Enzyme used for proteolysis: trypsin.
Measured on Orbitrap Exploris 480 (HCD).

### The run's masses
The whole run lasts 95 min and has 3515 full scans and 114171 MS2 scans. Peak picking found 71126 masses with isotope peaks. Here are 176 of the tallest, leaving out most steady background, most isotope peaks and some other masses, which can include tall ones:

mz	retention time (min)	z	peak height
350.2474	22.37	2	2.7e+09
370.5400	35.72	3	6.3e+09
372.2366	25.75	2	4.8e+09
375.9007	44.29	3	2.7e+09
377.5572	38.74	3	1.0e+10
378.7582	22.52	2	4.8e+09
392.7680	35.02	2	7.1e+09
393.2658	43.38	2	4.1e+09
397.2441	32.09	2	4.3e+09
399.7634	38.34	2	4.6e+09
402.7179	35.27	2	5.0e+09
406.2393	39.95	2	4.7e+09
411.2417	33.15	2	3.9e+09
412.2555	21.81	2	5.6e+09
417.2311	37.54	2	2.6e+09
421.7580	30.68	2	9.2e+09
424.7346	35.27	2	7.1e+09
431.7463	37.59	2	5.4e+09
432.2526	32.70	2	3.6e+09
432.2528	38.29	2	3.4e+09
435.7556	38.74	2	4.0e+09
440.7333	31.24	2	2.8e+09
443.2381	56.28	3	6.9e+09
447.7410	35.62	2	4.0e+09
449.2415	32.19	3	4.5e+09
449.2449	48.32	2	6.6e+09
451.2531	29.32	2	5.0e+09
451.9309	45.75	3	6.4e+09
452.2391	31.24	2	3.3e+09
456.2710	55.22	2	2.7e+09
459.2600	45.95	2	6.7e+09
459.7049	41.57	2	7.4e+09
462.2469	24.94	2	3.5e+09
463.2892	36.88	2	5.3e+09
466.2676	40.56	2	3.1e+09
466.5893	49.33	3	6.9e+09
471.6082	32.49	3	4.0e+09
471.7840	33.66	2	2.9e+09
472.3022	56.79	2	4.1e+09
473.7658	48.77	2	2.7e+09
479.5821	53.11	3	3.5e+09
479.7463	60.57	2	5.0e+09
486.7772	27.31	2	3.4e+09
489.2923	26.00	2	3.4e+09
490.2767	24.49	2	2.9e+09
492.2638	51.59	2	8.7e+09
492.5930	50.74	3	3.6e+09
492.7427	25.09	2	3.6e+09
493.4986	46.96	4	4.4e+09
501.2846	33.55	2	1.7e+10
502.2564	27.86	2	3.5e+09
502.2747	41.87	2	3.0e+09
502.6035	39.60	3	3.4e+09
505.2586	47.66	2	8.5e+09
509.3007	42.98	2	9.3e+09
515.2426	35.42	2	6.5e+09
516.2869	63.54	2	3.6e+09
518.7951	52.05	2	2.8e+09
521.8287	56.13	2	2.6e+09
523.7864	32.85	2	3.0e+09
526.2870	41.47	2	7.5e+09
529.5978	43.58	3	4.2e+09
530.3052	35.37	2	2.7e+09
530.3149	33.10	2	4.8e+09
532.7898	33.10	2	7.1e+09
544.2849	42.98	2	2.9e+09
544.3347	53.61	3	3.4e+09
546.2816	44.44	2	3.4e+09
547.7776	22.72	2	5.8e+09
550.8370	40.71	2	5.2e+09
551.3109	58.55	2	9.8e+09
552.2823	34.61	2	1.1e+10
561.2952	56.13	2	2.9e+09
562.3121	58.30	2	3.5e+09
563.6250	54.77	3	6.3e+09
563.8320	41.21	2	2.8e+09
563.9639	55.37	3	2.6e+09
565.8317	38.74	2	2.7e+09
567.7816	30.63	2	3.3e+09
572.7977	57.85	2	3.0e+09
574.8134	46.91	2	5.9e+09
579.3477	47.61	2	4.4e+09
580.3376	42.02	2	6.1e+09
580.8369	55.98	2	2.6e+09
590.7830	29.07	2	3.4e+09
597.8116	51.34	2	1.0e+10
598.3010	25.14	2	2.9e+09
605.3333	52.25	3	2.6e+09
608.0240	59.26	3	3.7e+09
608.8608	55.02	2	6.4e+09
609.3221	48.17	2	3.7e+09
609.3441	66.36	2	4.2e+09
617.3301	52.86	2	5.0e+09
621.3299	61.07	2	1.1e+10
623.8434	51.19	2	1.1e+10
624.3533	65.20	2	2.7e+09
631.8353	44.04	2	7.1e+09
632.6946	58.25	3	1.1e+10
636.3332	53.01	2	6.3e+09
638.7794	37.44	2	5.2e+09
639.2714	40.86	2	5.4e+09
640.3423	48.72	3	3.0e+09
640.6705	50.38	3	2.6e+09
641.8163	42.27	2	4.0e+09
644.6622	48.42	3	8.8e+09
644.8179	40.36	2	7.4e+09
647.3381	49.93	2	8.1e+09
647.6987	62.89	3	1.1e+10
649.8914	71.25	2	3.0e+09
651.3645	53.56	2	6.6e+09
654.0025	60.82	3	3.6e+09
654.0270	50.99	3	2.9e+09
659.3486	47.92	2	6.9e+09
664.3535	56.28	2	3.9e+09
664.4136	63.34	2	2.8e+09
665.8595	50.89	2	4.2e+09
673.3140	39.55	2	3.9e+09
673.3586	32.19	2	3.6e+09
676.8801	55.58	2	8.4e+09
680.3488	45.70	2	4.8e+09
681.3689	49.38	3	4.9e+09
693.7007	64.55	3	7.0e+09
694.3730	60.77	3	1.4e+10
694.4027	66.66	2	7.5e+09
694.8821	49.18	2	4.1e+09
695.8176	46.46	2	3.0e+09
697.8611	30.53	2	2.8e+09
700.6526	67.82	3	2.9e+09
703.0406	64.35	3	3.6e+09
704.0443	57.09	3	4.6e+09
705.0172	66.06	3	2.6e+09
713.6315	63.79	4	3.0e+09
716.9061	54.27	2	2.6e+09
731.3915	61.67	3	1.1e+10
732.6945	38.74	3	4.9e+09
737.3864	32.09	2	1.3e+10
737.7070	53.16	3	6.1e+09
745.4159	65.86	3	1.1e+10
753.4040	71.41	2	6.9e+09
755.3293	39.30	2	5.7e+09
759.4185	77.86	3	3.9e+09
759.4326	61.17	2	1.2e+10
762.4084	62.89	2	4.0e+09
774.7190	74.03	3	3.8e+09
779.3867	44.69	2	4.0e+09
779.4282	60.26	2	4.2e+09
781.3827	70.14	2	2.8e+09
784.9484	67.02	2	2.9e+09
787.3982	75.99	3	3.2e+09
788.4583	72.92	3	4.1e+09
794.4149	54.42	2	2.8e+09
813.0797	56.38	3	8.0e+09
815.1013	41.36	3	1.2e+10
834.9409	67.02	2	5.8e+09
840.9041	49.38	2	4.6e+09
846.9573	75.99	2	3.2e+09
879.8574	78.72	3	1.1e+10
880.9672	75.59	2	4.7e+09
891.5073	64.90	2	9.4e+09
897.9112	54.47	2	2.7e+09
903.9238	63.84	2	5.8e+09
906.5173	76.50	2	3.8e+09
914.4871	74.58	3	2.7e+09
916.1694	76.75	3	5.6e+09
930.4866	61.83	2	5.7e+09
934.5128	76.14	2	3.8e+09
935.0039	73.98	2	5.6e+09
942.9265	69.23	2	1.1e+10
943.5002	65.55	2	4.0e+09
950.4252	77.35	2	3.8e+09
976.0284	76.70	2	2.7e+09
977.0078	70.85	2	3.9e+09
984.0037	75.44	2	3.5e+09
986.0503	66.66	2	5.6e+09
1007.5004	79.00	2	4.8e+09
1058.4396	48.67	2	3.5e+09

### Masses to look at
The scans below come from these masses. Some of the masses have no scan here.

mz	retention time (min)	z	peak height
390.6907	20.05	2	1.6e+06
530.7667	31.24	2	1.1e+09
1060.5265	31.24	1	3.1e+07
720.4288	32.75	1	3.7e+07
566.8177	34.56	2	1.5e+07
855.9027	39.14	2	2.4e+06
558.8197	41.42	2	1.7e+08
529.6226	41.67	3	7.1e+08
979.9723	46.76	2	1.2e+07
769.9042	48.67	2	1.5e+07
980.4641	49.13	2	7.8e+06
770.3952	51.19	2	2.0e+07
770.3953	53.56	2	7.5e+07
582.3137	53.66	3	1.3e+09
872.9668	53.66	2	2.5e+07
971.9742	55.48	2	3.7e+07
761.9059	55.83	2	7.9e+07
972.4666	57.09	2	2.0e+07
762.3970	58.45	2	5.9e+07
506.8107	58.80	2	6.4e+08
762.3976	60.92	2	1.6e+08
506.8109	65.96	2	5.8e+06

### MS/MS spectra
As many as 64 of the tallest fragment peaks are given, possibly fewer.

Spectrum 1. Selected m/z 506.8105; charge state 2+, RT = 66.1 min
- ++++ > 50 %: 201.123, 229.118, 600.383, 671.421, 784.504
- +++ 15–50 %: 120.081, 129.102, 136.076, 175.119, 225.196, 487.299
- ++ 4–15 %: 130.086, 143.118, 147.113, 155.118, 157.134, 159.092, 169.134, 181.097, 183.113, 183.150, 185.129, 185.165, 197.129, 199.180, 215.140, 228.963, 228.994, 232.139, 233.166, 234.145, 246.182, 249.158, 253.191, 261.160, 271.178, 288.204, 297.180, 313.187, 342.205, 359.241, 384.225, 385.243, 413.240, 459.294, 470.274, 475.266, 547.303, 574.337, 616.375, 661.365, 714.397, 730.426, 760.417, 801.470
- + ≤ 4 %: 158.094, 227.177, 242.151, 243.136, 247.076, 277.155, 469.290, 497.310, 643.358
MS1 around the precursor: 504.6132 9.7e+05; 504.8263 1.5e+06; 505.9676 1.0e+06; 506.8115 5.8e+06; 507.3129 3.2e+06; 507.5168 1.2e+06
Fragment ions: 175.119 (y1), 288.204 (y2), 359.241 (y3), 487.299 (y4), 600.383 (y5), 671.421 (y6), 784.504 (y7), 229.118 (b2), 342.205 (b3), 413.240 (b4), 158.094 (y1-NH3), 271.178 (y2-NH3), 469.290 (y4-H2O), 470.274 (y4-NH3), 201.123 (a2), 385.243 (a4), 157.134 (internal LA-CO), 185.129 (internal LA), 199.180 (internal LL-CO), 227.177 (internal LL), 242.151 (internal IQ), 313.187 (internal AIQ), 384.225 (internal AIQA)
Top hit: DLLAIQAIR
Est. probability: 0.99

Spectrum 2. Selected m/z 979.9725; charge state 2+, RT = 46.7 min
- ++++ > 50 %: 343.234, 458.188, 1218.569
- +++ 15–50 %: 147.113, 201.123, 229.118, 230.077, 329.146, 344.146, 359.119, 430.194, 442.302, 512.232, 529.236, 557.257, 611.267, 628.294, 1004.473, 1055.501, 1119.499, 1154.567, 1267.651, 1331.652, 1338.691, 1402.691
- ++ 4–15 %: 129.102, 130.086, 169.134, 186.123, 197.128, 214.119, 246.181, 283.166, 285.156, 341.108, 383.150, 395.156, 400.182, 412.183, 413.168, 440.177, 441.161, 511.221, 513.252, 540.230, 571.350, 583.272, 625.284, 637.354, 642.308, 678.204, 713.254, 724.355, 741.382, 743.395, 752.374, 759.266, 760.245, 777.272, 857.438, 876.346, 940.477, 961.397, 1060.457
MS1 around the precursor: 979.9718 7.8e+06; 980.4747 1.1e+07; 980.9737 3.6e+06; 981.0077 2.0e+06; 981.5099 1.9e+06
Fragment ions: 147.113 (y1), 246.181 (y2), 343.234 (y3), 442.302 (y4), 571.350 (y5), 743.395 (y7), 857.438 (y8), 1004.473 (y9), 1119.499 (y10), 1218.569 (y11), 1331.652 (y12), 1402.691 (y13), 229.118 (b2), 344.146 (b3), 458.188 (b4), 557.257 (b5), 628.294 (b6), 741.382 (b7), 129.102 (y1-H2O), 130.086 (y1-NH3), 940.477 (y9-CH4SO), 1055.501 (y10-CH4SO), 1154.567 (y11-CH4SO), 1267.651 (y12-CH4SO), 1338.691 (y13-CH4SO), 440.177 (b4-H2O), 441.161 (b4-NH3), 540.230 (b5-NH3), 611.267 (b6-NH3), 724.355 (b7-NH3), 201.123 (a2), 430.194 (a4), 169.134 (internal VP-CO), 186.123 (internal NV-CO), 197.128 (internal VP), 214.119 (internal NV), 230.077 (internal DN), 285.156 (internal NVA), 329.146 (internal DNV), 341.108 (internal EDN-H2O), 359.119 (internal EDN), 400.182 (internal DNVA)
Top hit: VEDNVAIVDM(+15.99)NGDEVPVK
Est. probability: 0.99

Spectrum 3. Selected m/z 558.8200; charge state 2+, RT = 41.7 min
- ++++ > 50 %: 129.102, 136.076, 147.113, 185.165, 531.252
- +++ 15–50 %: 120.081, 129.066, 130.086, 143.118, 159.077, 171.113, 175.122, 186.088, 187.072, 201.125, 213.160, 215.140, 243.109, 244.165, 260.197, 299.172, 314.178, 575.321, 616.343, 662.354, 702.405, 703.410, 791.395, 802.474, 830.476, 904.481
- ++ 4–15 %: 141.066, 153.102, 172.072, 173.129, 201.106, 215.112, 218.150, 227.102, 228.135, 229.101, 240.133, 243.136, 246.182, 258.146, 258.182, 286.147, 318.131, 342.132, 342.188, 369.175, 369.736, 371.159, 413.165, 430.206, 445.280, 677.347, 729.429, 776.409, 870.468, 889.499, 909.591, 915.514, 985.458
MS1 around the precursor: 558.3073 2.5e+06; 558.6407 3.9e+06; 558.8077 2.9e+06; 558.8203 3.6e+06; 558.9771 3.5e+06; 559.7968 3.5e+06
Fragment ions: 147.113 (y1), 575.321 (y5), 662.354 (y6), 791.395 (y7), 904.481 (y8), 213.160 (b2), 129.102 (y1-H2O), 130.086 (y1-NH3), 185.165 (a2)
Top hit: IVIESPMVTK
Est. probability: 0.98

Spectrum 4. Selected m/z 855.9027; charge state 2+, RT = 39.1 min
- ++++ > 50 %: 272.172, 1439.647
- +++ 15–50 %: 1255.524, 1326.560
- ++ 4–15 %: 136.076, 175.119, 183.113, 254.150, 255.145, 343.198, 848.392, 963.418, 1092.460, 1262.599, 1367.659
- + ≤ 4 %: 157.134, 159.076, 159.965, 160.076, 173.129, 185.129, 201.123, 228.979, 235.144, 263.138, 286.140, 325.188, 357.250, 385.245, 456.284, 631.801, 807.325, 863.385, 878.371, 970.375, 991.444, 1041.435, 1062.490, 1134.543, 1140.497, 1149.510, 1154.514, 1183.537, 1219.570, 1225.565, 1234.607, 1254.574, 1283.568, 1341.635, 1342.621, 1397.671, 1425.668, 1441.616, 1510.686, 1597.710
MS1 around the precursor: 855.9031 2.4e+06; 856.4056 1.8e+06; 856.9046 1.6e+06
Fragment ions: 175.119 (y1), 272.172 (y2), 1597.710 (y13), 185.129 (b2), 863.385 (b7), 991.444 (b8), 1154.514 (b9), 1439.647 (b12), 255.145 (y2-NH3), 157.134 (a2), 235.144 (internal YV-CO), 263.138 (internal YV), 286.140 (internal VAD), 136.076 (immonium Y)
Top hit: LAYEDRDQYVADPR
Est. probability: 0.90

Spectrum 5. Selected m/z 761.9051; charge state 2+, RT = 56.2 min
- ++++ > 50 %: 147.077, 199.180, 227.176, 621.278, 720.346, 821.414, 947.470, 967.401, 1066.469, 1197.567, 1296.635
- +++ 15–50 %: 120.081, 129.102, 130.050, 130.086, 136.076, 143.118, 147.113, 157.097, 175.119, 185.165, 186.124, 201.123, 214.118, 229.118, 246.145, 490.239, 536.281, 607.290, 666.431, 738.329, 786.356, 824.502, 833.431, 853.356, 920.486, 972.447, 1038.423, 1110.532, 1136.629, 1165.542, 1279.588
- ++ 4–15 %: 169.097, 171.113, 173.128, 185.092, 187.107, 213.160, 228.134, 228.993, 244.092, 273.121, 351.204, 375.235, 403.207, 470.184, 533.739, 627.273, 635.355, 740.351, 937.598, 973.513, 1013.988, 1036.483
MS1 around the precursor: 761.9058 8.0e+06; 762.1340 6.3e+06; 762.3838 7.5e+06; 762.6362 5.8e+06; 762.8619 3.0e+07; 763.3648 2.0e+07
Fragment ions: 175.119 (y1), 403.207 (y4), 490.239 (y5), 621.278 (y6), 720.346 (y7), 833.431 (y8), 947.470 (y9), 1110.532 (y10), 1197.567 (y11), 1296.635 (y12), 227.176 (b2), 199.180 (a2), 136.076 (immonium Y)
Top hit: ILVSYNLVMSGNGR
Est. probability: 0.99

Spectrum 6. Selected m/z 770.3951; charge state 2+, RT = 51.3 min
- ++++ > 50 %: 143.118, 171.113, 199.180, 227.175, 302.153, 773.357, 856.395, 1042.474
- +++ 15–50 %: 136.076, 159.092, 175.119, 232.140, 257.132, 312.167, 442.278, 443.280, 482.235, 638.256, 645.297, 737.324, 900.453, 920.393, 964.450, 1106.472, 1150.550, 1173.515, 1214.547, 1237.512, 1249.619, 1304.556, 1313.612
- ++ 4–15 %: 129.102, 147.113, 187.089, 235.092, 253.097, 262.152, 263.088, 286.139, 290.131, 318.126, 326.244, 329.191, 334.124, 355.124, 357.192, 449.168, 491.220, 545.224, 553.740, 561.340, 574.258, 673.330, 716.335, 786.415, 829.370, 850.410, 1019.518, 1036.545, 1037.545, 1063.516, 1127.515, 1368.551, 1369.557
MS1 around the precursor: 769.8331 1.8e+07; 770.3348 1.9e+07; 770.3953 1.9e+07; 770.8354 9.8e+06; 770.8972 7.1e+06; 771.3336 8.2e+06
Compared with scan 5, the neutral mass is about 16.98 Da heavier. Shared peaks include scan 5's b2 and y1. Moved by the same mass: scan 5's y6 to 638.256, y7 to 737.324, y8 to 850.410, y9 to 964.450, y10 to 1127.515.
Fragment ions: 175.119 (y1), 232.140 (y2), 491.220 (y5), 638.256 (y6), 737.324 (y7), 850.410 (y8), 964.450 (y9), 1127.515 (y10), 1214.547 (y11), 1313.612 (y12), 227.175 (b2), 326.244 (b3), 574.258 (y6-CH4SO), 673.330 (y7-CH4SO), 786.415 (y8-CH4SO), 900.453 (y9-CH4SO), 1063.516 (y10-CH4SO), 1150.550 (y11-CH4SO), 1249.619 (y12-CH4SO), 199.180 (a2), 136.076 (immonium Y)
Top hit: ILVSYNLVM(+15.99)SGN(+0.98)GR
Est. probability: 0.95

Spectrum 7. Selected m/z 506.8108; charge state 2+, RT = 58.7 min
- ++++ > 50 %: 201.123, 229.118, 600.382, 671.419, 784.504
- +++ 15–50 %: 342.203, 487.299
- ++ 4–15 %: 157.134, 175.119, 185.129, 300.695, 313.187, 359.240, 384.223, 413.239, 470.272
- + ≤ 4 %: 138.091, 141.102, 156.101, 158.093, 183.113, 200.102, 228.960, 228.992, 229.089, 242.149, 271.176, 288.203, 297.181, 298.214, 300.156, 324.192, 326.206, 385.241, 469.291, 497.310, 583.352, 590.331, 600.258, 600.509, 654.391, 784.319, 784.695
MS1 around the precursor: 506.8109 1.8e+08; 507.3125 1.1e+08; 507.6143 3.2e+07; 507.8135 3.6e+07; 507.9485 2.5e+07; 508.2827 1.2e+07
Same precursor as scan 1, but 7 min earlier. Shared peaks include that scan's b4, y1, y2, y3, y4, y5, y6 and y7.
Fragment ions: 175.119 (y1), 288.203 (y2), 359.240 (y3), 487.299 (y4), 600.382 (y5), 300.695 (y5²⁺), 671.419 (y6), 784.504 (y7), 229.118 (b2), 342.203 (b3), 413.239 (b4), 158.093 (y1-NH3), 271.176 (y2-NH3), 469.291 (y4-H2O), 470.272 (y4-NH3), 583.352 (y5-NH3), 324.192 (b3-H2O), 201.123 (a2), 157.134 (internal LA-CO), 185.129 (internal LA), 200.102 (internal QA), 242.149 (internal IQ), 298.214 (internal LLA), 313.187 (internal AIQ), 384.223 (internal AIQA)
Top hit: DLLAIQAIR
Est. probability: 0.99

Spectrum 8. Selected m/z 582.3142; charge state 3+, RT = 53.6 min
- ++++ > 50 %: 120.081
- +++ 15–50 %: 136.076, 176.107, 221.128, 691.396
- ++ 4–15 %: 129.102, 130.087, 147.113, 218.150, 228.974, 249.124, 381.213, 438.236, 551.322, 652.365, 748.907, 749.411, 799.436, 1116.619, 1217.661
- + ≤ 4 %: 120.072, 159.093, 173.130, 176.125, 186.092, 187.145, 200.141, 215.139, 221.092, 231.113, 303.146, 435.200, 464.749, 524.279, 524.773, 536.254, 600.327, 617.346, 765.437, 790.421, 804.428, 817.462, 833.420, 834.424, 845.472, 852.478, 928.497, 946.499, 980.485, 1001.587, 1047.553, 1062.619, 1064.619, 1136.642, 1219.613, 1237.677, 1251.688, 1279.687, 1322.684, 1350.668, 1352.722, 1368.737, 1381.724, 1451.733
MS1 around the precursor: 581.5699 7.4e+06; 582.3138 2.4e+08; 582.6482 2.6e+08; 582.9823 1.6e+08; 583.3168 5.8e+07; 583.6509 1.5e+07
Fragment ions: 147.113 (y1), 218.150 (y2), 381.213 (y3), 438.236 (y4), 551.322 (y5), 652.365 (y6), 852.478 (y8), 1062.619 (y10), 691.396 (y12²⁺), 748.907 (y13²⁺), 799.436 (y14²⁺), 249.124 (b2), 980.485 (b8), 129.102 (y1-H2O), 130.087 (y1-NH3), 200.141 (y2-H2O), 790.421 (y14-H2O²⁺), 231.113 (b2-H2O), 221.128 (a2), 187.145 (internal IT-CO), 215.139 (internal IT), 221.092 (internal GY), 435.200 (internal DYR), 120.081 (immonium F), 136.076 (immonium Y), 749.411 (y13²⁺+i)
Top hit: FTDYRPLSITLGYAK
Est. probability: 0.99

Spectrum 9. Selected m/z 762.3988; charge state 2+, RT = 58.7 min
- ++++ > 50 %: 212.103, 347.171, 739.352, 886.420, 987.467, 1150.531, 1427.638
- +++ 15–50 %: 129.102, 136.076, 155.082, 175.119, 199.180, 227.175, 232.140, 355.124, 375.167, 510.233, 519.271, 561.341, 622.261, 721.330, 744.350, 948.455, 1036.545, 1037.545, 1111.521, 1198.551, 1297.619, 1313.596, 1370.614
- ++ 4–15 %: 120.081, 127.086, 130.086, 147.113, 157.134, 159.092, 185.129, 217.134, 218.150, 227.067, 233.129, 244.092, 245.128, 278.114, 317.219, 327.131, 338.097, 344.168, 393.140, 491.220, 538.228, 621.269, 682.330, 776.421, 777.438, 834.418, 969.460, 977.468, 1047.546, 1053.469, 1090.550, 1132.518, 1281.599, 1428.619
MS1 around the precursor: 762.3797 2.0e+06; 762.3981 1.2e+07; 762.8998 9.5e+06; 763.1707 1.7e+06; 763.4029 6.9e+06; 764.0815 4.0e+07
Relative to scan 5, the neutral mass is about 0.99 Da heavier. The peaks in common include that scan's b2 and y1. Moved by the same mass: scan 5's y5 to 491.220, y6 to 622.261, y7 to 721.330, y8 to 834.418, y9 to 948.455.
Fragment ions: 175.119 (y1), 232.140 (y2), 347.171 (y3), 491.220 (y5), 622.261 (y6), 721.330 (y7), 834.418 (y8), 948.455 (y9), 1111.521 (y10), 1198.551 (y11), 1297.619 (y12), 227.175 (b2), 199.180 (a2), 375.167 (internal VMSG), 136.076 (immonium Y)
Top hit: ILVSYNLVMSGN(+0.98)GR
Est. probability: 0.95

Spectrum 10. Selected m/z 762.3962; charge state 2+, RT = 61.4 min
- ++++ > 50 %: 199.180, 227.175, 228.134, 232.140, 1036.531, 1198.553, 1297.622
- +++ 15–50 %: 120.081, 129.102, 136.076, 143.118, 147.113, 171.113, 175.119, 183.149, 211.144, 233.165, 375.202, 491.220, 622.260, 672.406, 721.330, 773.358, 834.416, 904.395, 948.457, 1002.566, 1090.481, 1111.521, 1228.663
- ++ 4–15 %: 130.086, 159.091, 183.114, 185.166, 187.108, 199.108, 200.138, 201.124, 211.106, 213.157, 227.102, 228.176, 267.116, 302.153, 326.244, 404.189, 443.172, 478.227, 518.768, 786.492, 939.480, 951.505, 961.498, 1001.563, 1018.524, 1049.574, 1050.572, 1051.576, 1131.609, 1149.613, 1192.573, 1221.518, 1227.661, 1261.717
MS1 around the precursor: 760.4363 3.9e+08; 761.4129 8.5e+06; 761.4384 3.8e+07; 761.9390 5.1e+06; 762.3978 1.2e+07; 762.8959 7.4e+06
Same precursor as scan 9, but 3 min later. Shared peaks include that scan's y5, y6, y7, y8, y9, y10, y11 and y12.
Fragment ions: 175.119 (y1), 232.140 (y2), 404.189 (y4), 491.220 (y5), 622.260 (y6), 721.330 (y7), 834.416 (y8), 948.457 (y9), 1111.521 (y10), 1198.553 (y11), 1297.622 (y12), 227.175 (b2), 326.244 (b3), 199.180 (a2), 187.108 (internal VS), 200.138 (internal NL-CO), 228.134 (internal NL), 478.227 (internal SYNL), 136.076 (immonium Y)
Top hit: ILVSYNLVMSGN(+0.98)GR
Est. probability: 0.99

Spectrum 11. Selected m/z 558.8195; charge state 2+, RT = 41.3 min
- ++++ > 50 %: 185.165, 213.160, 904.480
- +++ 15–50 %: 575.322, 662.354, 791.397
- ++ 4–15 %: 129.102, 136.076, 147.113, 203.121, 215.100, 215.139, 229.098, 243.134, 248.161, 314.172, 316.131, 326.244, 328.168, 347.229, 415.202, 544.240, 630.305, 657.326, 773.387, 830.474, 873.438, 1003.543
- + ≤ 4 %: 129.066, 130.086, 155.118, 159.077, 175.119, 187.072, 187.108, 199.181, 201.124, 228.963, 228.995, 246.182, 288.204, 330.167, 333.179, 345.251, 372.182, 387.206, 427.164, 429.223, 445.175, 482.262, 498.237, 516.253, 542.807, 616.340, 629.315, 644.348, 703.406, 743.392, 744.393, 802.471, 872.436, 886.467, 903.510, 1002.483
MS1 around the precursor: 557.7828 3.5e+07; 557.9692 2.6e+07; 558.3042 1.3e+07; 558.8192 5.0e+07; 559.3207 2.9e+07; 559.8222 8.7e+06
The same precursor as scan 3 and at about the same time. The peaks in common include that scan's b2, y1, y5, y6, y7 and y8.
Fragment ions: 147.113 (y1), 248.161 (y2), 347.229 (y3), 575.322 (y5), 662.354 (y6), 791.397 (y7), 904.480 (y8), 1003.543 (y9), 213.160 (b2), 326.244 (b3), 129.102 (y1-H2O), 130.086 (y1-NH3), 644.348 (y6-H2O), 773.387 (y7-H2O), 886.467 (y8-H2O), 185.165 (a2), 201.124 (internal VT), 215.139 (internal IE-CO), 229.098 (internal PM), 243.134 (internal IE), 316.131 (internal SPM), 328.168 (internal PMV), 330.167 (internal IES), 415.202 (internal SPMV), 445.175 (internal ESPM)
Top hit: IVIESPMVTK
Est. probability: 0.99

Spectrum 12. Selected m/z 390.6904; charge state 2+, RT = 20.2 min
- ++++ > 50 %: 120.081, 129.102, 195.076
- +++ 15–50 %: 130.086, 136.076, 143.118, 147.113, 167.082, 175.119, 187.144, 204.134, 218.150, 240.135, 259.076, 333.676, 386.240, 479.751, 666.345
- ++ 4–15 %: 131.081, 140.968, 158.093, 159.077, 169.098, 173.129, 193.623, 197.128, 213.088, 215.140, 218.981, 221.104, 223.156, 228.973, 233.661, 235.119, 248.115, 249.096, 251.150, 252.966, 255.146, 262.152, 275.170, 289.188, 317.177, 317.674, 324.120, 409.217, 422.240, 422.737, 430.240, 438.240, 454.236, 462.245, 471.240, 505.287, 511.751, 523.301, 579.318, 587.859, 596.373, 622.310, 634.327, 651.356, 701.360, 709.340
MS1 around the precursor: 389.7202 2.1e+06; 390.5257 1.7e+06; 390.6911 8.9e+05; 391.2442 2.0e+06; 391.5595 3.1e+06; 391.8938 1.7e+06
Fragment ions: 147.113 (y1), 622.310 (y6), 709.340 (y7), 159.077 (b2), 129.102 (y1-H2O), 130.086 (y1-NH3), 131.081 (a2)
Top hit: ASGGMMVK
Est. probability: 0.90
Looks chimeric with: EM(+15.99)EIQHPAAK (3+, m/z 390.53): 218.150 (y2), 289.188 (y3), 386.240 (y4), 523.301 (y5), 651.356 (y6)

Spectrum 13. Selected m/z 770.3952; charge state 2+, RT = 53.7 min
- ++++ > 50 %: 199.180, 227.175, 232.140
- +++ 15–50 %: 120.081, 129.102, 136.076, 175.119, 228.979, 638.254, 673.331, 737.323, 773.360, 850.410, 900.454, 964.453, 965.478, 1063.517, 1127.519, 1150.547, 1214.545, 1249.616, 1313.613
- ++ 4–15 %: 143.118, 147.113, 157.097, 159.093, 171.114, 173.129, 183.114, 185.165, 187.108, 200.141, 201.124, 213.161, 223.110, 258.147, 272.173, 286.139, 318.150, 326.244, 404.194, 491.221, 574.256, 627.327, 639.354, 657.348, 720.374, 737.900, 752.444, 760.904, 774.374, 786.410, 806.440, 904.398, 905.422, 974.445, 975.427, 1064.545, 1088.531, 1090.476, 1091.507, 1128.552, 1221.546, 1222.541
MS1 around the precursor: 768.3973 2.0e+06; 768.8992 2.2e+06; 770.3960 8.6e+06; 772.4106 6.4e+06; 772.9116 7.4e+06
The same precursor as scan 6, but 2 min later. Recurring here: that scan's y5, y6, y7, y8, y9, y10, y11 and y12.
Fragment ions: 175.119 (y1), 232.140 (y2), 404.194 (y4), 491.221 (y5), 638.254 (y6), 737.323 (y7), 850.410 (y8), 964.453 (y9), 1127.519 (y10), 1214.545 (y11), 1313.613 (y12), 227.175 (b2), 326.244 (b3), 574.256 (y6-CH4SO), 786.410 (y8-CH4SO), 900.454 (y9-CH4SO), 1063.517 (y10-CH4SO), 1150.547 (y11-CH4SO), 1249.616 (y12-CH4SO), 199.180 (a2), 185.165 (internal LV-CO), 187.108 (internal VS), 213.161 (internal LV), 136.076 (immonium Y)
Top hit: ILVSYNLVM(+15.99)SGN(+0.98)GR
Est. probability: 0.99

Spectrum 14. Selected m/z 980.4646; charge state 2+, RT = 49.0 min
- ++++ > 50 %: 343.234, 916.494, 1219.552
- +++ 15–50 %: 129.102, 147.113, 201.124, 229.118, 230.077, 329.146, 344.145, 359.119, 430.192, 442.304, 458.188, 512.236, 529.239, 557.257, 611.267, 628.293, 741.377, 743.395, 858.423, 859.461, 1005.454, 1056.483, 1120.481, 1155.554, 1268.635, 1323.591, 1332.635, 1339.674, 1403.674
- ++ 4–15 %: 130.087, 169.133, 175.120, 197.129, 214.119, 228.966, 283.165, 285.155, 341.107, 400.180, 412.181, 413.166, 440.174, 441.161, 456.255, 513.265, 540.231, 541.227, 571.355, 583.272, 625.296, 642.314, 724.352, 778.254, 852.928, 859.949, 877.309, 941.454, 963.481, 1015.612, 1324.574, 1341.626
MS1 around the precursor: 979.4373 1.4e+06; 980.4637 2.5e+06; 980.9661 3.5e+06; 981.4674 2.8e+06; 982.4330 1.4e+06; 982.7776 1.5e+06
Compared with scan 2, this peptide measures about 0.98 Da heavier. Shared peaks include scan 2's b4, b5, b6, b7, y1, y3, y4 and y7. Shifted by that mass: that scan's y8 to 858.423, y9 to 1005.454, y10 to 1120.481, y11 to 1219.552, y12 to 1332.635.
Fragment ions: 147.113 (y1), 343.234 (y3), 442.304 (y4), 743.395 (y7), 858.423 (y8), 1005.454 (y9), 1120.481 (y10), 1219.552 (y11), 1332.635 (y12), 1403.674 (y13), 229.118 (b2), 344.145 (b3), 458.188 (b4), 557.257 (b5), 628.293 (b6), 741.377 (b7), 129.102 (y1-H2O), 130.087 (y1-NH3), 941.454 (y9-CH4SO), 1056.483 (y10-CH4SO), 1155.554 (y11-CH4SO), 1268.635 (y12-CH4SO), 1339.674 (y13-CH4SO), 440.174 (b4-H2O), 441.161 (b4-NH3), 540.231 (b5-NH3), 611.267 (b6-NH3), 724.352 (b7-NH3), 201.124 (a2), 430.192 (a4), 169.133 (internal VP-CO), 197.129 (internal VP), 214.119 (internal NV), 230.077 (internal DN), 285.155 (internal NVA), 329.146 (internal DNV), 341.107 (internal EDN-H2O), 359.119 (internal EDN), 400.180 (internal DNVA)
Top hit: VEDNVAIVDM(+15.99)N(+0.98)GDEVPVK
Est. probability: 0.99

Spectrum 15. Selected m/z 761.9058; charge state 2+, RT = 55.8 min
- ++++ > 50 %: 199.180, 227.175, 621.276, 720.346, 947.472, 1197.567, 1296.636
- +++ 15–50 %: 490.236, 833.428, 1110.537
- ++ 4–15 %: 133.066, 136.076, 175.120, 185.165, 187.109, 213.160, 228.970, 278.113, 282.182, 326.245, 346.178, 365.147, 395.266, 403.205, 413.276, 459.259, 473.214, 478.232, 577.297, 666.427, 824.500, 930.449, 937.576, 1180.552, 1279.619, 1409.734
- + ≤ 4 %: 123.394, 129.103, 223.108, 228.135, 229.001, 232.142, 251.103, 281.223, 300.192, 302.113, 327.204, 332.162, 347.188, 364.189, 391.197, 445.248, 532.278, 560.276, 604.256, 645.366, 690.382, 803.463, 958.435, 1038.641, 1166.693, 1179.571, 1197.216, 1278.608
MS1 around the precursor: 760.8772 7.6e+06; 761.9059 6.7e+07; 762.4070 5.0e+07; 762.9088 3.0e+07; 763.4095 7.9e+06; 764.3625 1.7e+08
The same precursor as scan 5 and at about the same time. Recurring here: that scan's y5, y6, y7, y8, y9, y10, y11 and y12.
Fragment ions: 175.120 (y1), 232.142 (y2), 403.205 (y4), 490.236 (y5), 621.276 (y6), 720.346 (y7), 833.428 (y8), 947.472 (y9), 1110.537 (y10), 1197.567 (y11), 1296.636 (y12), 227.175 (b2), 326.245 (b3), 413.276 (b4), 690.382 (b6), 803.463 (b7), 473.214 (y5-NH3), 604.256 (y6-NH3), 930.449 (y9-NH3), 1180.552 (y11-NH3), 1279.619 (y12-NH3), 395.266 (b4-H2O), 199.180 (a2), 185.165 (internal LV-CO), 187.109 (internal VS), 213.160 (internal LV), 223.108 (internal SY-CO), 251.103 (internal SY), 278.113 (internal YN), 282.182 (internal LVS-H2O), 300.192 (internal LVS), 327.204 (internal NLV), 365.147 (internal SYN), 391.197 (internal YNL), 478.232 (internal SYNL), 136.076 (immonium Y)
Top hit: ILVSYNLVMSGNGR
Est. probability: 0.99
Looks chimeric with: GIGEGATIGTPPALLR (2+, m/z 761.93): 228.135 (b3), 666.427 (y6), 824.500 (y8), 937.576 (y9), 1166.693 (y12)

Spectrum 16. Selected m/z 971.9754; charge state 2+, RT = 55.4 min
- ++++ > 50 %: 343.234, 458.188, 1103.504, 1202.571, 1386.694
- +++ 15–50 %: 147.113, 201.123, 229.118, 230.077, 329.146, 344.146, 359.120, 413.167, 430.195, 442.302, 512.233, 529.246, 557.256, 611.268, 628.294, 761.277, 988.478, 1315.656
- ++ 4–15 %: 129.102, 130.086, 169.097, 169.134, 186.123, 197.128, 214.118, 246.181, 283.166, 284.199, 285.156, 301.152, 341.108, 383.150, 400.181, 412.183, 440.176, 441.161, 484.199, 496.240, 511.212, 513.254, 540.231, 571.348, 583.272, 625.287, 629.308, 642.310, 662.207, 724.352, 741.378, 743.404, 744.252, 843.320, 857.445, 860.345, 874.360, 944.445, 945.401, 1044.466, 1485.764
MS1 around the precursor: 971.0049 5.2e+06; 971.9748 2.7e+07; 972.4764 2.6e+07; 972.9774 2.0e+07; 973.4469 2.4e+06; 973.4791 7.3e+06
Compared with scan 2, this peptide measures about 15.99 Da lighter. Shared peaks include that scan's b5, b6, b7, y1, y2, y3, y4 and y5. Shifted by that mass: scan 2's y9 to 988.478, y10 to 1103.504, y11 to 1202.571, y12 to 1315.656, y13 to 1386.694.
Fragment ions: 147.113 (y1), 246.181 (y2), 343.234 (y3), 442.302 (y4), 571.348 (y5), 988.478 (y9), 1103.504 (y10), 1202.571 (y11), 1315.656 (y12), 1386.694 (y13), 1485.764 (y14), 229.118 (b2), 344.146 (b3), 458.188 (b4), 557.256 (b5), 628.294 (b6), 741.378 (b7), 129.102 (y1-H2O), 130.086 (y1-NH3), 440.176 (b4-H2O), 441.161 (b4-NH3), 540.231 (b5-NH3), 611.268 (b6-NH3), 724.352 (b7-NH3), 201.123 (a2), 430.195 (a4), 169.134 (internal VP-CO), 186.123 (internal NV-CO), 197.128 (internal VP), 214.118 (internal NV), 230.077 (internal DN), 284.199 (internal VAI), 285.156 (internal NVA), 329.146 (internal DNV), 341.108 (internal EDN-H2O), 359.120 (internal EDN), 400.181 (internal DNVA)
Top hit: VEDNVAIVDMNGDEVPVK
Est. probability: 0.99

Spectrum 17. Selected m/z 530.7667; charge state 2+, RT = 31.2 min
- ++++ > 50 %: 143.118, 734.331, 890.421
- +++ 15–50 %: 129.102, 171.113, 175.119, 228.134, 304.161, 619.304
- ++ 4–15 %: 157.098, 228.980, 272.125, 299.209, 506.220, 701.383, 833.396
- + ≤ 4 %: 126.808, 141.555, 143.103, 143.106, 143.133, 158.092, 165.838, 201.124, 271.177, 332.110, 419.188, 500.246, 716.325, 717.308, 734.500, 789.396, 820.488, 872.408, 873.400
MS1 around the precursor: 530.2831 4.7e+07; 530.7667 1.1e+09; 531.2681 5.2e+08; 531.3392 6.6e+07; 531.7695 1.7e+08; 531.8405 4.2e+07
Fragment ions: 175.119 (y1), 304.161 (y2), 419.188 (y3), 506.220 (y4), 619.304 (y5), 734.331 (y6), 833.396 (y7), 890.421 (y8), 171.113 (b2), 228.134 (b3), 158.092 (y1-NH3), 716.325 (y6-H2O), 717.308 (y6-NH3), 872.408 (y8-H2O), 873.400 (y8-NH3), 143.118 (a2), 129.102 (internal VG-CO), 157.098 (internal VG), 201.124 (internal LS), 272.125 (internal GVD), 332.110 (internal SDE)
Top hit: AVGVDLSDER
Est. probability: 0.99

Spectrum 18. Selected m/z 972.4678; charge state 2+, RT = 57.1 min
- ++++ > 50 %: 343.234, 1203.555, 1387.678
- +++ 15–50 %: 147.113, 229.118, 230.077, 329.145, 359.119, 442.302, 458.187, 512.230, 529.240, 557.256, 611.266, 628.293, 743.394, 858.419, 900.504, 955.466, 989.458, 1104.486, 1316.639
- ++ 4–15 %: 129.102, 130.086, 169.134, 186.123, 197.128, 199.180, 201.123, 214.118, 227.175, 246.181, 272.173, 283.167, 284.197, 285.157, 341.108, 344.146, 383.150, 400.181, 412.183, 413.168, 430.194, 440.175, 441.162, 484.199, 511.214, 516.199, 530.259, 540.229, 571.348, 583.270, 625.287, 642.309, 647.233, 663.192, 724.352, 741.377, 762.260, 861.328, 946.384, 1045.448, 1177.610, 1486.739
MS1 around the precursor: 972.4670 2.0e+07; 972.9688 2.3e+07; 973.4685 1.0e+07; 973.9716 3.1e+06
Compared with scan 16, the neutral mass is about 0.98 Da heavier. The peaks in common include scan 16's b5, b6, b7, y1, y2, y3, y4 and y5. Shifted by that mass: scan 16's y9 to 989.458, y10 to 1104.486, y11 to 1203.555, y12 to 1316.639, y13 to 1387.678.
Fragment ions: 147.113 (y1), 246.181 (y2), 343.234 (y3), 442.302 (y4), 571.348 (y5), 743.394 (y7), 858.419 (y8), 989.458 (y9), 1104.486 (y10), 1203.555 (y11), 1316.639 (y12), 1387.678 (y13), 1486.739 (y14), 229.118 (b2), 344.146 (b3), 458.187 (b4), 557.256 (b5), 628.293 (b6), 741.377 (b7), 955.466 (b9), 129.102 (y1-H2O), 130.086 (y1-NH3), 440.175 (b4-H2O), 441.162 (b4-NH3), 540.229 (b5-NH3), 611.266 (b6-NH3), 724.352 (b7-NH3), 201.123 (a2), 430.194 (a4), 169.134 (internal VP-CO), 186.123 (internal NV-CO), 197.128 (internal VP), 214.118 (internal NV), 230.077 (internal DN), 284.197 (internal VAI), 285.157 (internal NVA), 329.145 (internal DNV), 341.108 (internal EDN-H2O), 359.119 (internal EDN), 400.181 (internal DNVA)
Top hit: VEDNVAIVDMN(+0.98)GDEVPVK
Est. probability: 0.99

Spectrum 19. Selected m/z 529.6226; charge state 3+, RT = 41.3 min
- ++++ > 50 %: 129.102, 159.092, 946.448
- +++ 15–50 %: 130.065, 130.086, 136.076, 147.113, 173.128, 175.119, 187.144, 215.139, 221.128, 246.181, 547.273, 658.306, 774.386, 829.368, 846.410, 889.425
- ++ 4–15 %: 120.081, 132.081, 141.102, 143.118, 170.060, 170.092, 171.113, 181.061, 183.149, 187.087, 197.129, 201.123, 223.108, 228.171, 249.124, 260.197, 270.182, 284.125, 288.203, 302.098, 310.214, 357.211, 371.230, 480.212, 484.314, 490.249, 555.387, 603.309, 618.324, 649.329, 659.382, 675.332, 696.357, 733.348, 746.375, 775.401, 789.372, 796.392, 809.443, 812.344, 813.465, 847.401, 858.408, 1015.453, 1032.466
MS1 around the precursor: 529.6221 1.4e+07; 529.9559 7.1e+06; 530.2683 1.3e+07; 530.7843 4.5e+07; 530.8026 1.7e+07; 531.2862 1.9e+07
Fragment ions: 147.113 (y1), 246.181 (y2), 490.249 (y4), 547.273 (y5), 675.332 (y6), 789.372 (y7), 1032.466 (y9), 228.171 (b2), 555.387 (b5), 129.102 (y1-H2O), 130.086 (y1-NH3), 357.211 (y3-H2O), 658.306 (y6-NH3), 829.368 (y8-NH3), 1015.453 (y9-NH3), 302.098 (internal GDE), 159.092 (immonium W)
Top hit: VKLTLWGNQGDEVK
Est. probability: 0.99

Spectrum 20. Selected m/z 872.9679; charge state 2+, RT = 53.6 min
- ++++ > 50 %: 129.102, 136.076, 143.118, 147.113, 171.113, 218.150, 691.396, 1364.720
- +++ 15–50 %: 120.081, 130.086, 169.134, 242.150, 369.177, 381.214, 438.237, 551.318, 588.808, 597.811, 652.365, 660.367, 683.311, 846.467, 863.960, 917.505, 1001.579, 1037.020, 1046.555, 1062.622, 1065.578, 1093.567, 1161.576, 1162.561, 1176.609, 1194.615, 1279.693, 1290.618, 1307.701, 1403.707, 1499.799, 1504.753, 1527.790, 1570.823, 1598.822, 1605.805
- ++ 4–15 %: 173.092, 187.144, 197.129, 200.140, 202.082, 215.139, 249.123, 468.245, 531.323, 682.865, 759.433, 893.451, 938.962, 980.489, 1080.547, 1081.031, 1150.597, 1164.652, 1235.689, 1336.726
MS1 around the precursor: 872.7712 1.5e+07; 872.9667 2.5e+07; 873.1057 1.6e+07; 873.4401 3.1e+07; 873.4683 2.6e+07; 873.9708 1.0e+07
The same neutral mass as scan 8, at another charge and at about the same time. Shared peaks include scan 8's y1, y2, y3, y4, y5, y6, y10 and y12²⁺.
Fragment ions: 147.113 (y1), 218.150 (y2), 381.214 (y3), 438.237 (y4), 551.318 (y5), 652.365 (y6), 1062.622 (y10), 691.396 (y12²⁺), 249.123 (b2), 683.311 (b5), 893.451 (b7), 980.489 (b8), 1093.567 (b9), 1194.615 (b10), 597.811 (b10²⁺), 1307.701 (b11), 1364.720 (b12), 682.865 (b12²⁺), 1527.790 (b13), 1598.822 (b14), 129.102 (y1-H2O), 130.086 (y1-NH3), 200.140 (y2-H2O), 1176.609 (b10-H2O), 588.808 (b10-H2O²⁺), 1065.578 (a9), 1336.726 (a12), 1499.799 (a13), 1570.823 (a14), 863.960 (p-H2O²⁺), 143.118 (internal LG-CO), 171.113 (internal LG), 187.144 (internal IT-CO), 197.129 (internal IT-H2O), 215.139 (internal IT), 120.081 (immonium F), 136.076 (immonium Y)
Top hit: FTDYRPLSITLGYAK
Est. probability: 0.99

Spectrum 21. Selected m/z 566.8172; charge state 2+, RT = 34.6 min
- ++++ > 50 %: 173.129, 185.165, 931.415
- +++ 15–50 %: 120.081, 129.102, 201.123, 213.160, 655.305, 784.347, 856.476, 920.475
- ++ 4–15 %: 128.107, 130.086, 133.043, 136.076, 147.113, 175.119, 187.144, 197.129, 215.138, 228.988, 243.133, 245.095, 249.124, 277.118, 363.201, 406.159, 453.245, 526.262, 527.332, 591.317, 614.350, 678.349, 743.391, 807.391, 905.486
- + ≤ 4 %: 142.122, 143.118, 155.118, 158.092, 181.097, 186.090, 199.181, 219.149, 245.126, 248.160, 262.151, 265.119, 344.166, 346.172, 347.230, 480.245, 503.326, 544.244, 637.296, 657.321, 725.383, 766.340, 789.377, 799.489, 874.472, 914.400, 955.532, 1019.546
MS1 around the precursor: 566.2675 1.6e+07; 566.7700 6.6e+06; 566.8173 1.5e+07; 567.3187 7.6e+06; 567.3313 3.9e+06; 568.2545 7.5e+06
Compared with scan 3, the neutral mass is about 15.99 Da heavier. The peaks in common include scan 3's b2 and y1. Shifted by that mass: that scan's y5 to 591.317, y6 to 678.349, y7 to 807.391, y8 to 920.475.
Fragment ions: 147.113 (y1), 248.160 (y2), 347.230 (y3), 591.317 (y5), 678.349 (y6), 807.391 (y7), 920.475 (y8), 1019.546 (y9), 213.160 (b2), 129.102 (y1-H2O), 130.086 (y1-NH3), 614.350 (y6-CH4SO), 743.391 (y7-CH4SO), 789.377 (y7-H2O), 856.476 (y8-CH4SO), 185.165 (a2), 344.166 (internal PM(+15.99)V)
Top hit: IVIESPM(+15.99)VTK
Est. probability: 0.99
Looks chimeric with: TVFEEYTSR (2+, m/z 566.27): 175.119 (y1), 201.123 (b2), 262.151 (y2), 363.201 (y3), 526.262 (y4), 655.305 (y5), 784.347 (y6), 931.415 (y7)

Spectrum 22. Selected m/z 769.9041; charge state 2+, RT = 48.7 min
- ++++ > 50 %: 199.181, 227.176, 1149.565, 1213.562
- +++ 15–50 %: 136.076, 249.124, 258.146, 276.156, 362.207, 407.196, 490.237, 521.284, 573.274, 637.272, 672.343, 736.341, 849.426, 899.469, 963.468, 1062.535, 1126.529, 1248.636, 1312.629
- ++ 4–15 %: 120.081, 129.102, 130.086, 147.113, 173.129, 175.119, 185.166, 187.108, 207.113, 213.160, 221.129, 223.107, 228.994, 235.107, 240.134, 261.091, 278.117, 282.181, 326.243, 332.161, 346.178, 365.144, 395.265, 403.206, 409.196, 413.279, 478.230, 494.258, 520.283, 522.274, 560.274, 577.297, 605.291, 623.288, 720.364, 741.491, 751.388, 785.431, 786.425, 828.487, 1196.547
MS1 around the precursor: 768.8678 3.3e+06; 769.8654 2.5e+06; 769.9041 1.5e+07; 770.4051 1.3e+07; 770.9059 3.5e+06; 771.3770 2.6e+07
Relative to scan 6, this peptide measures about 0.98 Da lighter. Recurring here: scan 6's b2, b3 and y1. Shifted by that mass: scan 6's y5 to 490.237, y6 to 637.272, y7 to 736.341, y8 to 849.426, y9 to 963.468.
Fragment ions: 175.119 (y1), 403.206 (y4), 490.237 (y5), 637.272 (y6), 736.341 (y7), 849.426 (y8), 963.468 (y9), 1126.529 (y10), 1213.562 (y11), 1312.629 (y12), 227.176 (b2), 326.243 (b3), 413.279 (b4), 573.274 (y6-CH4SO), 672.343 (y7-CH4SO), 785.431 (y8-CH4SO), 899.469 (y9-CH4SO), 1062.535 (y10-CH4SO), 1149.565 (y11-CH4SO), 1196.547 (y11-NH3), 1248.636 (y12-CH4SO), 395.265 (b4-H2O), 199.181 (a2), 185.166 (internal LV-CO), 187.108 (internal VS), 213.160 (internal LV), 365.144 (internal SYN), 478.230 (internal SYNL), 136.076 (immonium Y)
Top hit: ILVSYNLVM(+15.99)SGNGR
Est. probability: 0.99

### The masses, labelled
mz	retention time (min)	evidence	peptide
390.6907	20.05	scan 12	ASGGMMVK
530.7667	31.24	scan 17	AVGVDLSDER
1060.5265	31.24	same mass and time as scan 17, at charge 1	AVGVDLSDER
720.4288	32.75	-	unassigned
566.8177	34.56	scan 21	IVIESPM(+15.99)VTK
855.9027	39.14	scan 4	LAYEDRDQYVADPR
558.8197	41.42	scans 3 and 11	IVIESPMVTK
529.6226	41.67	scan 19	VKLTLWGNQGDEVK
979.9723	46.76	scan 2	VEDNVAIVDM(+15.99)NGDEVPVK
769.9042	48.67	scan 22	ILVSYNLVM(+15.99)SGNGR
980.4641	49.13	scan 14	VEDNVAIVDM(+15.99)N(+0.98)GDEVPVK
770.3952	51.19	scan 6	ILVSYNLVM(+15.99)SGN(+0.98)GR
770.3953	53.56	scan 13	ILVSYNLVM(+15.99)SGN(+0.98)GR
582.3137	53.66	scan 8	FTDYRPLSITLGYAK
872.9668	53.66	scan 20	FTDYRPLSITLGYAK
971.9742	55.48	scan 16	VEDNVAIVDMNGDEVPVK
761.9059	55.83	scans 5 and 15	ILVSYNLVMSGNGR
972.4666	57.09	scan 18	VEDNVAIVDMN(+0.98)GDEVPVK
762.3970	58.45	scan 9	ILVSYNLVMSGN(+0.98)GR
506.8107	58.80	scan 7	DLLAIQAIR
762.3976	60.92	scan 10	ILVSYNLVMSGN(+0.98)GR
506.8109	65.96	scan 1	DLLAIQAIR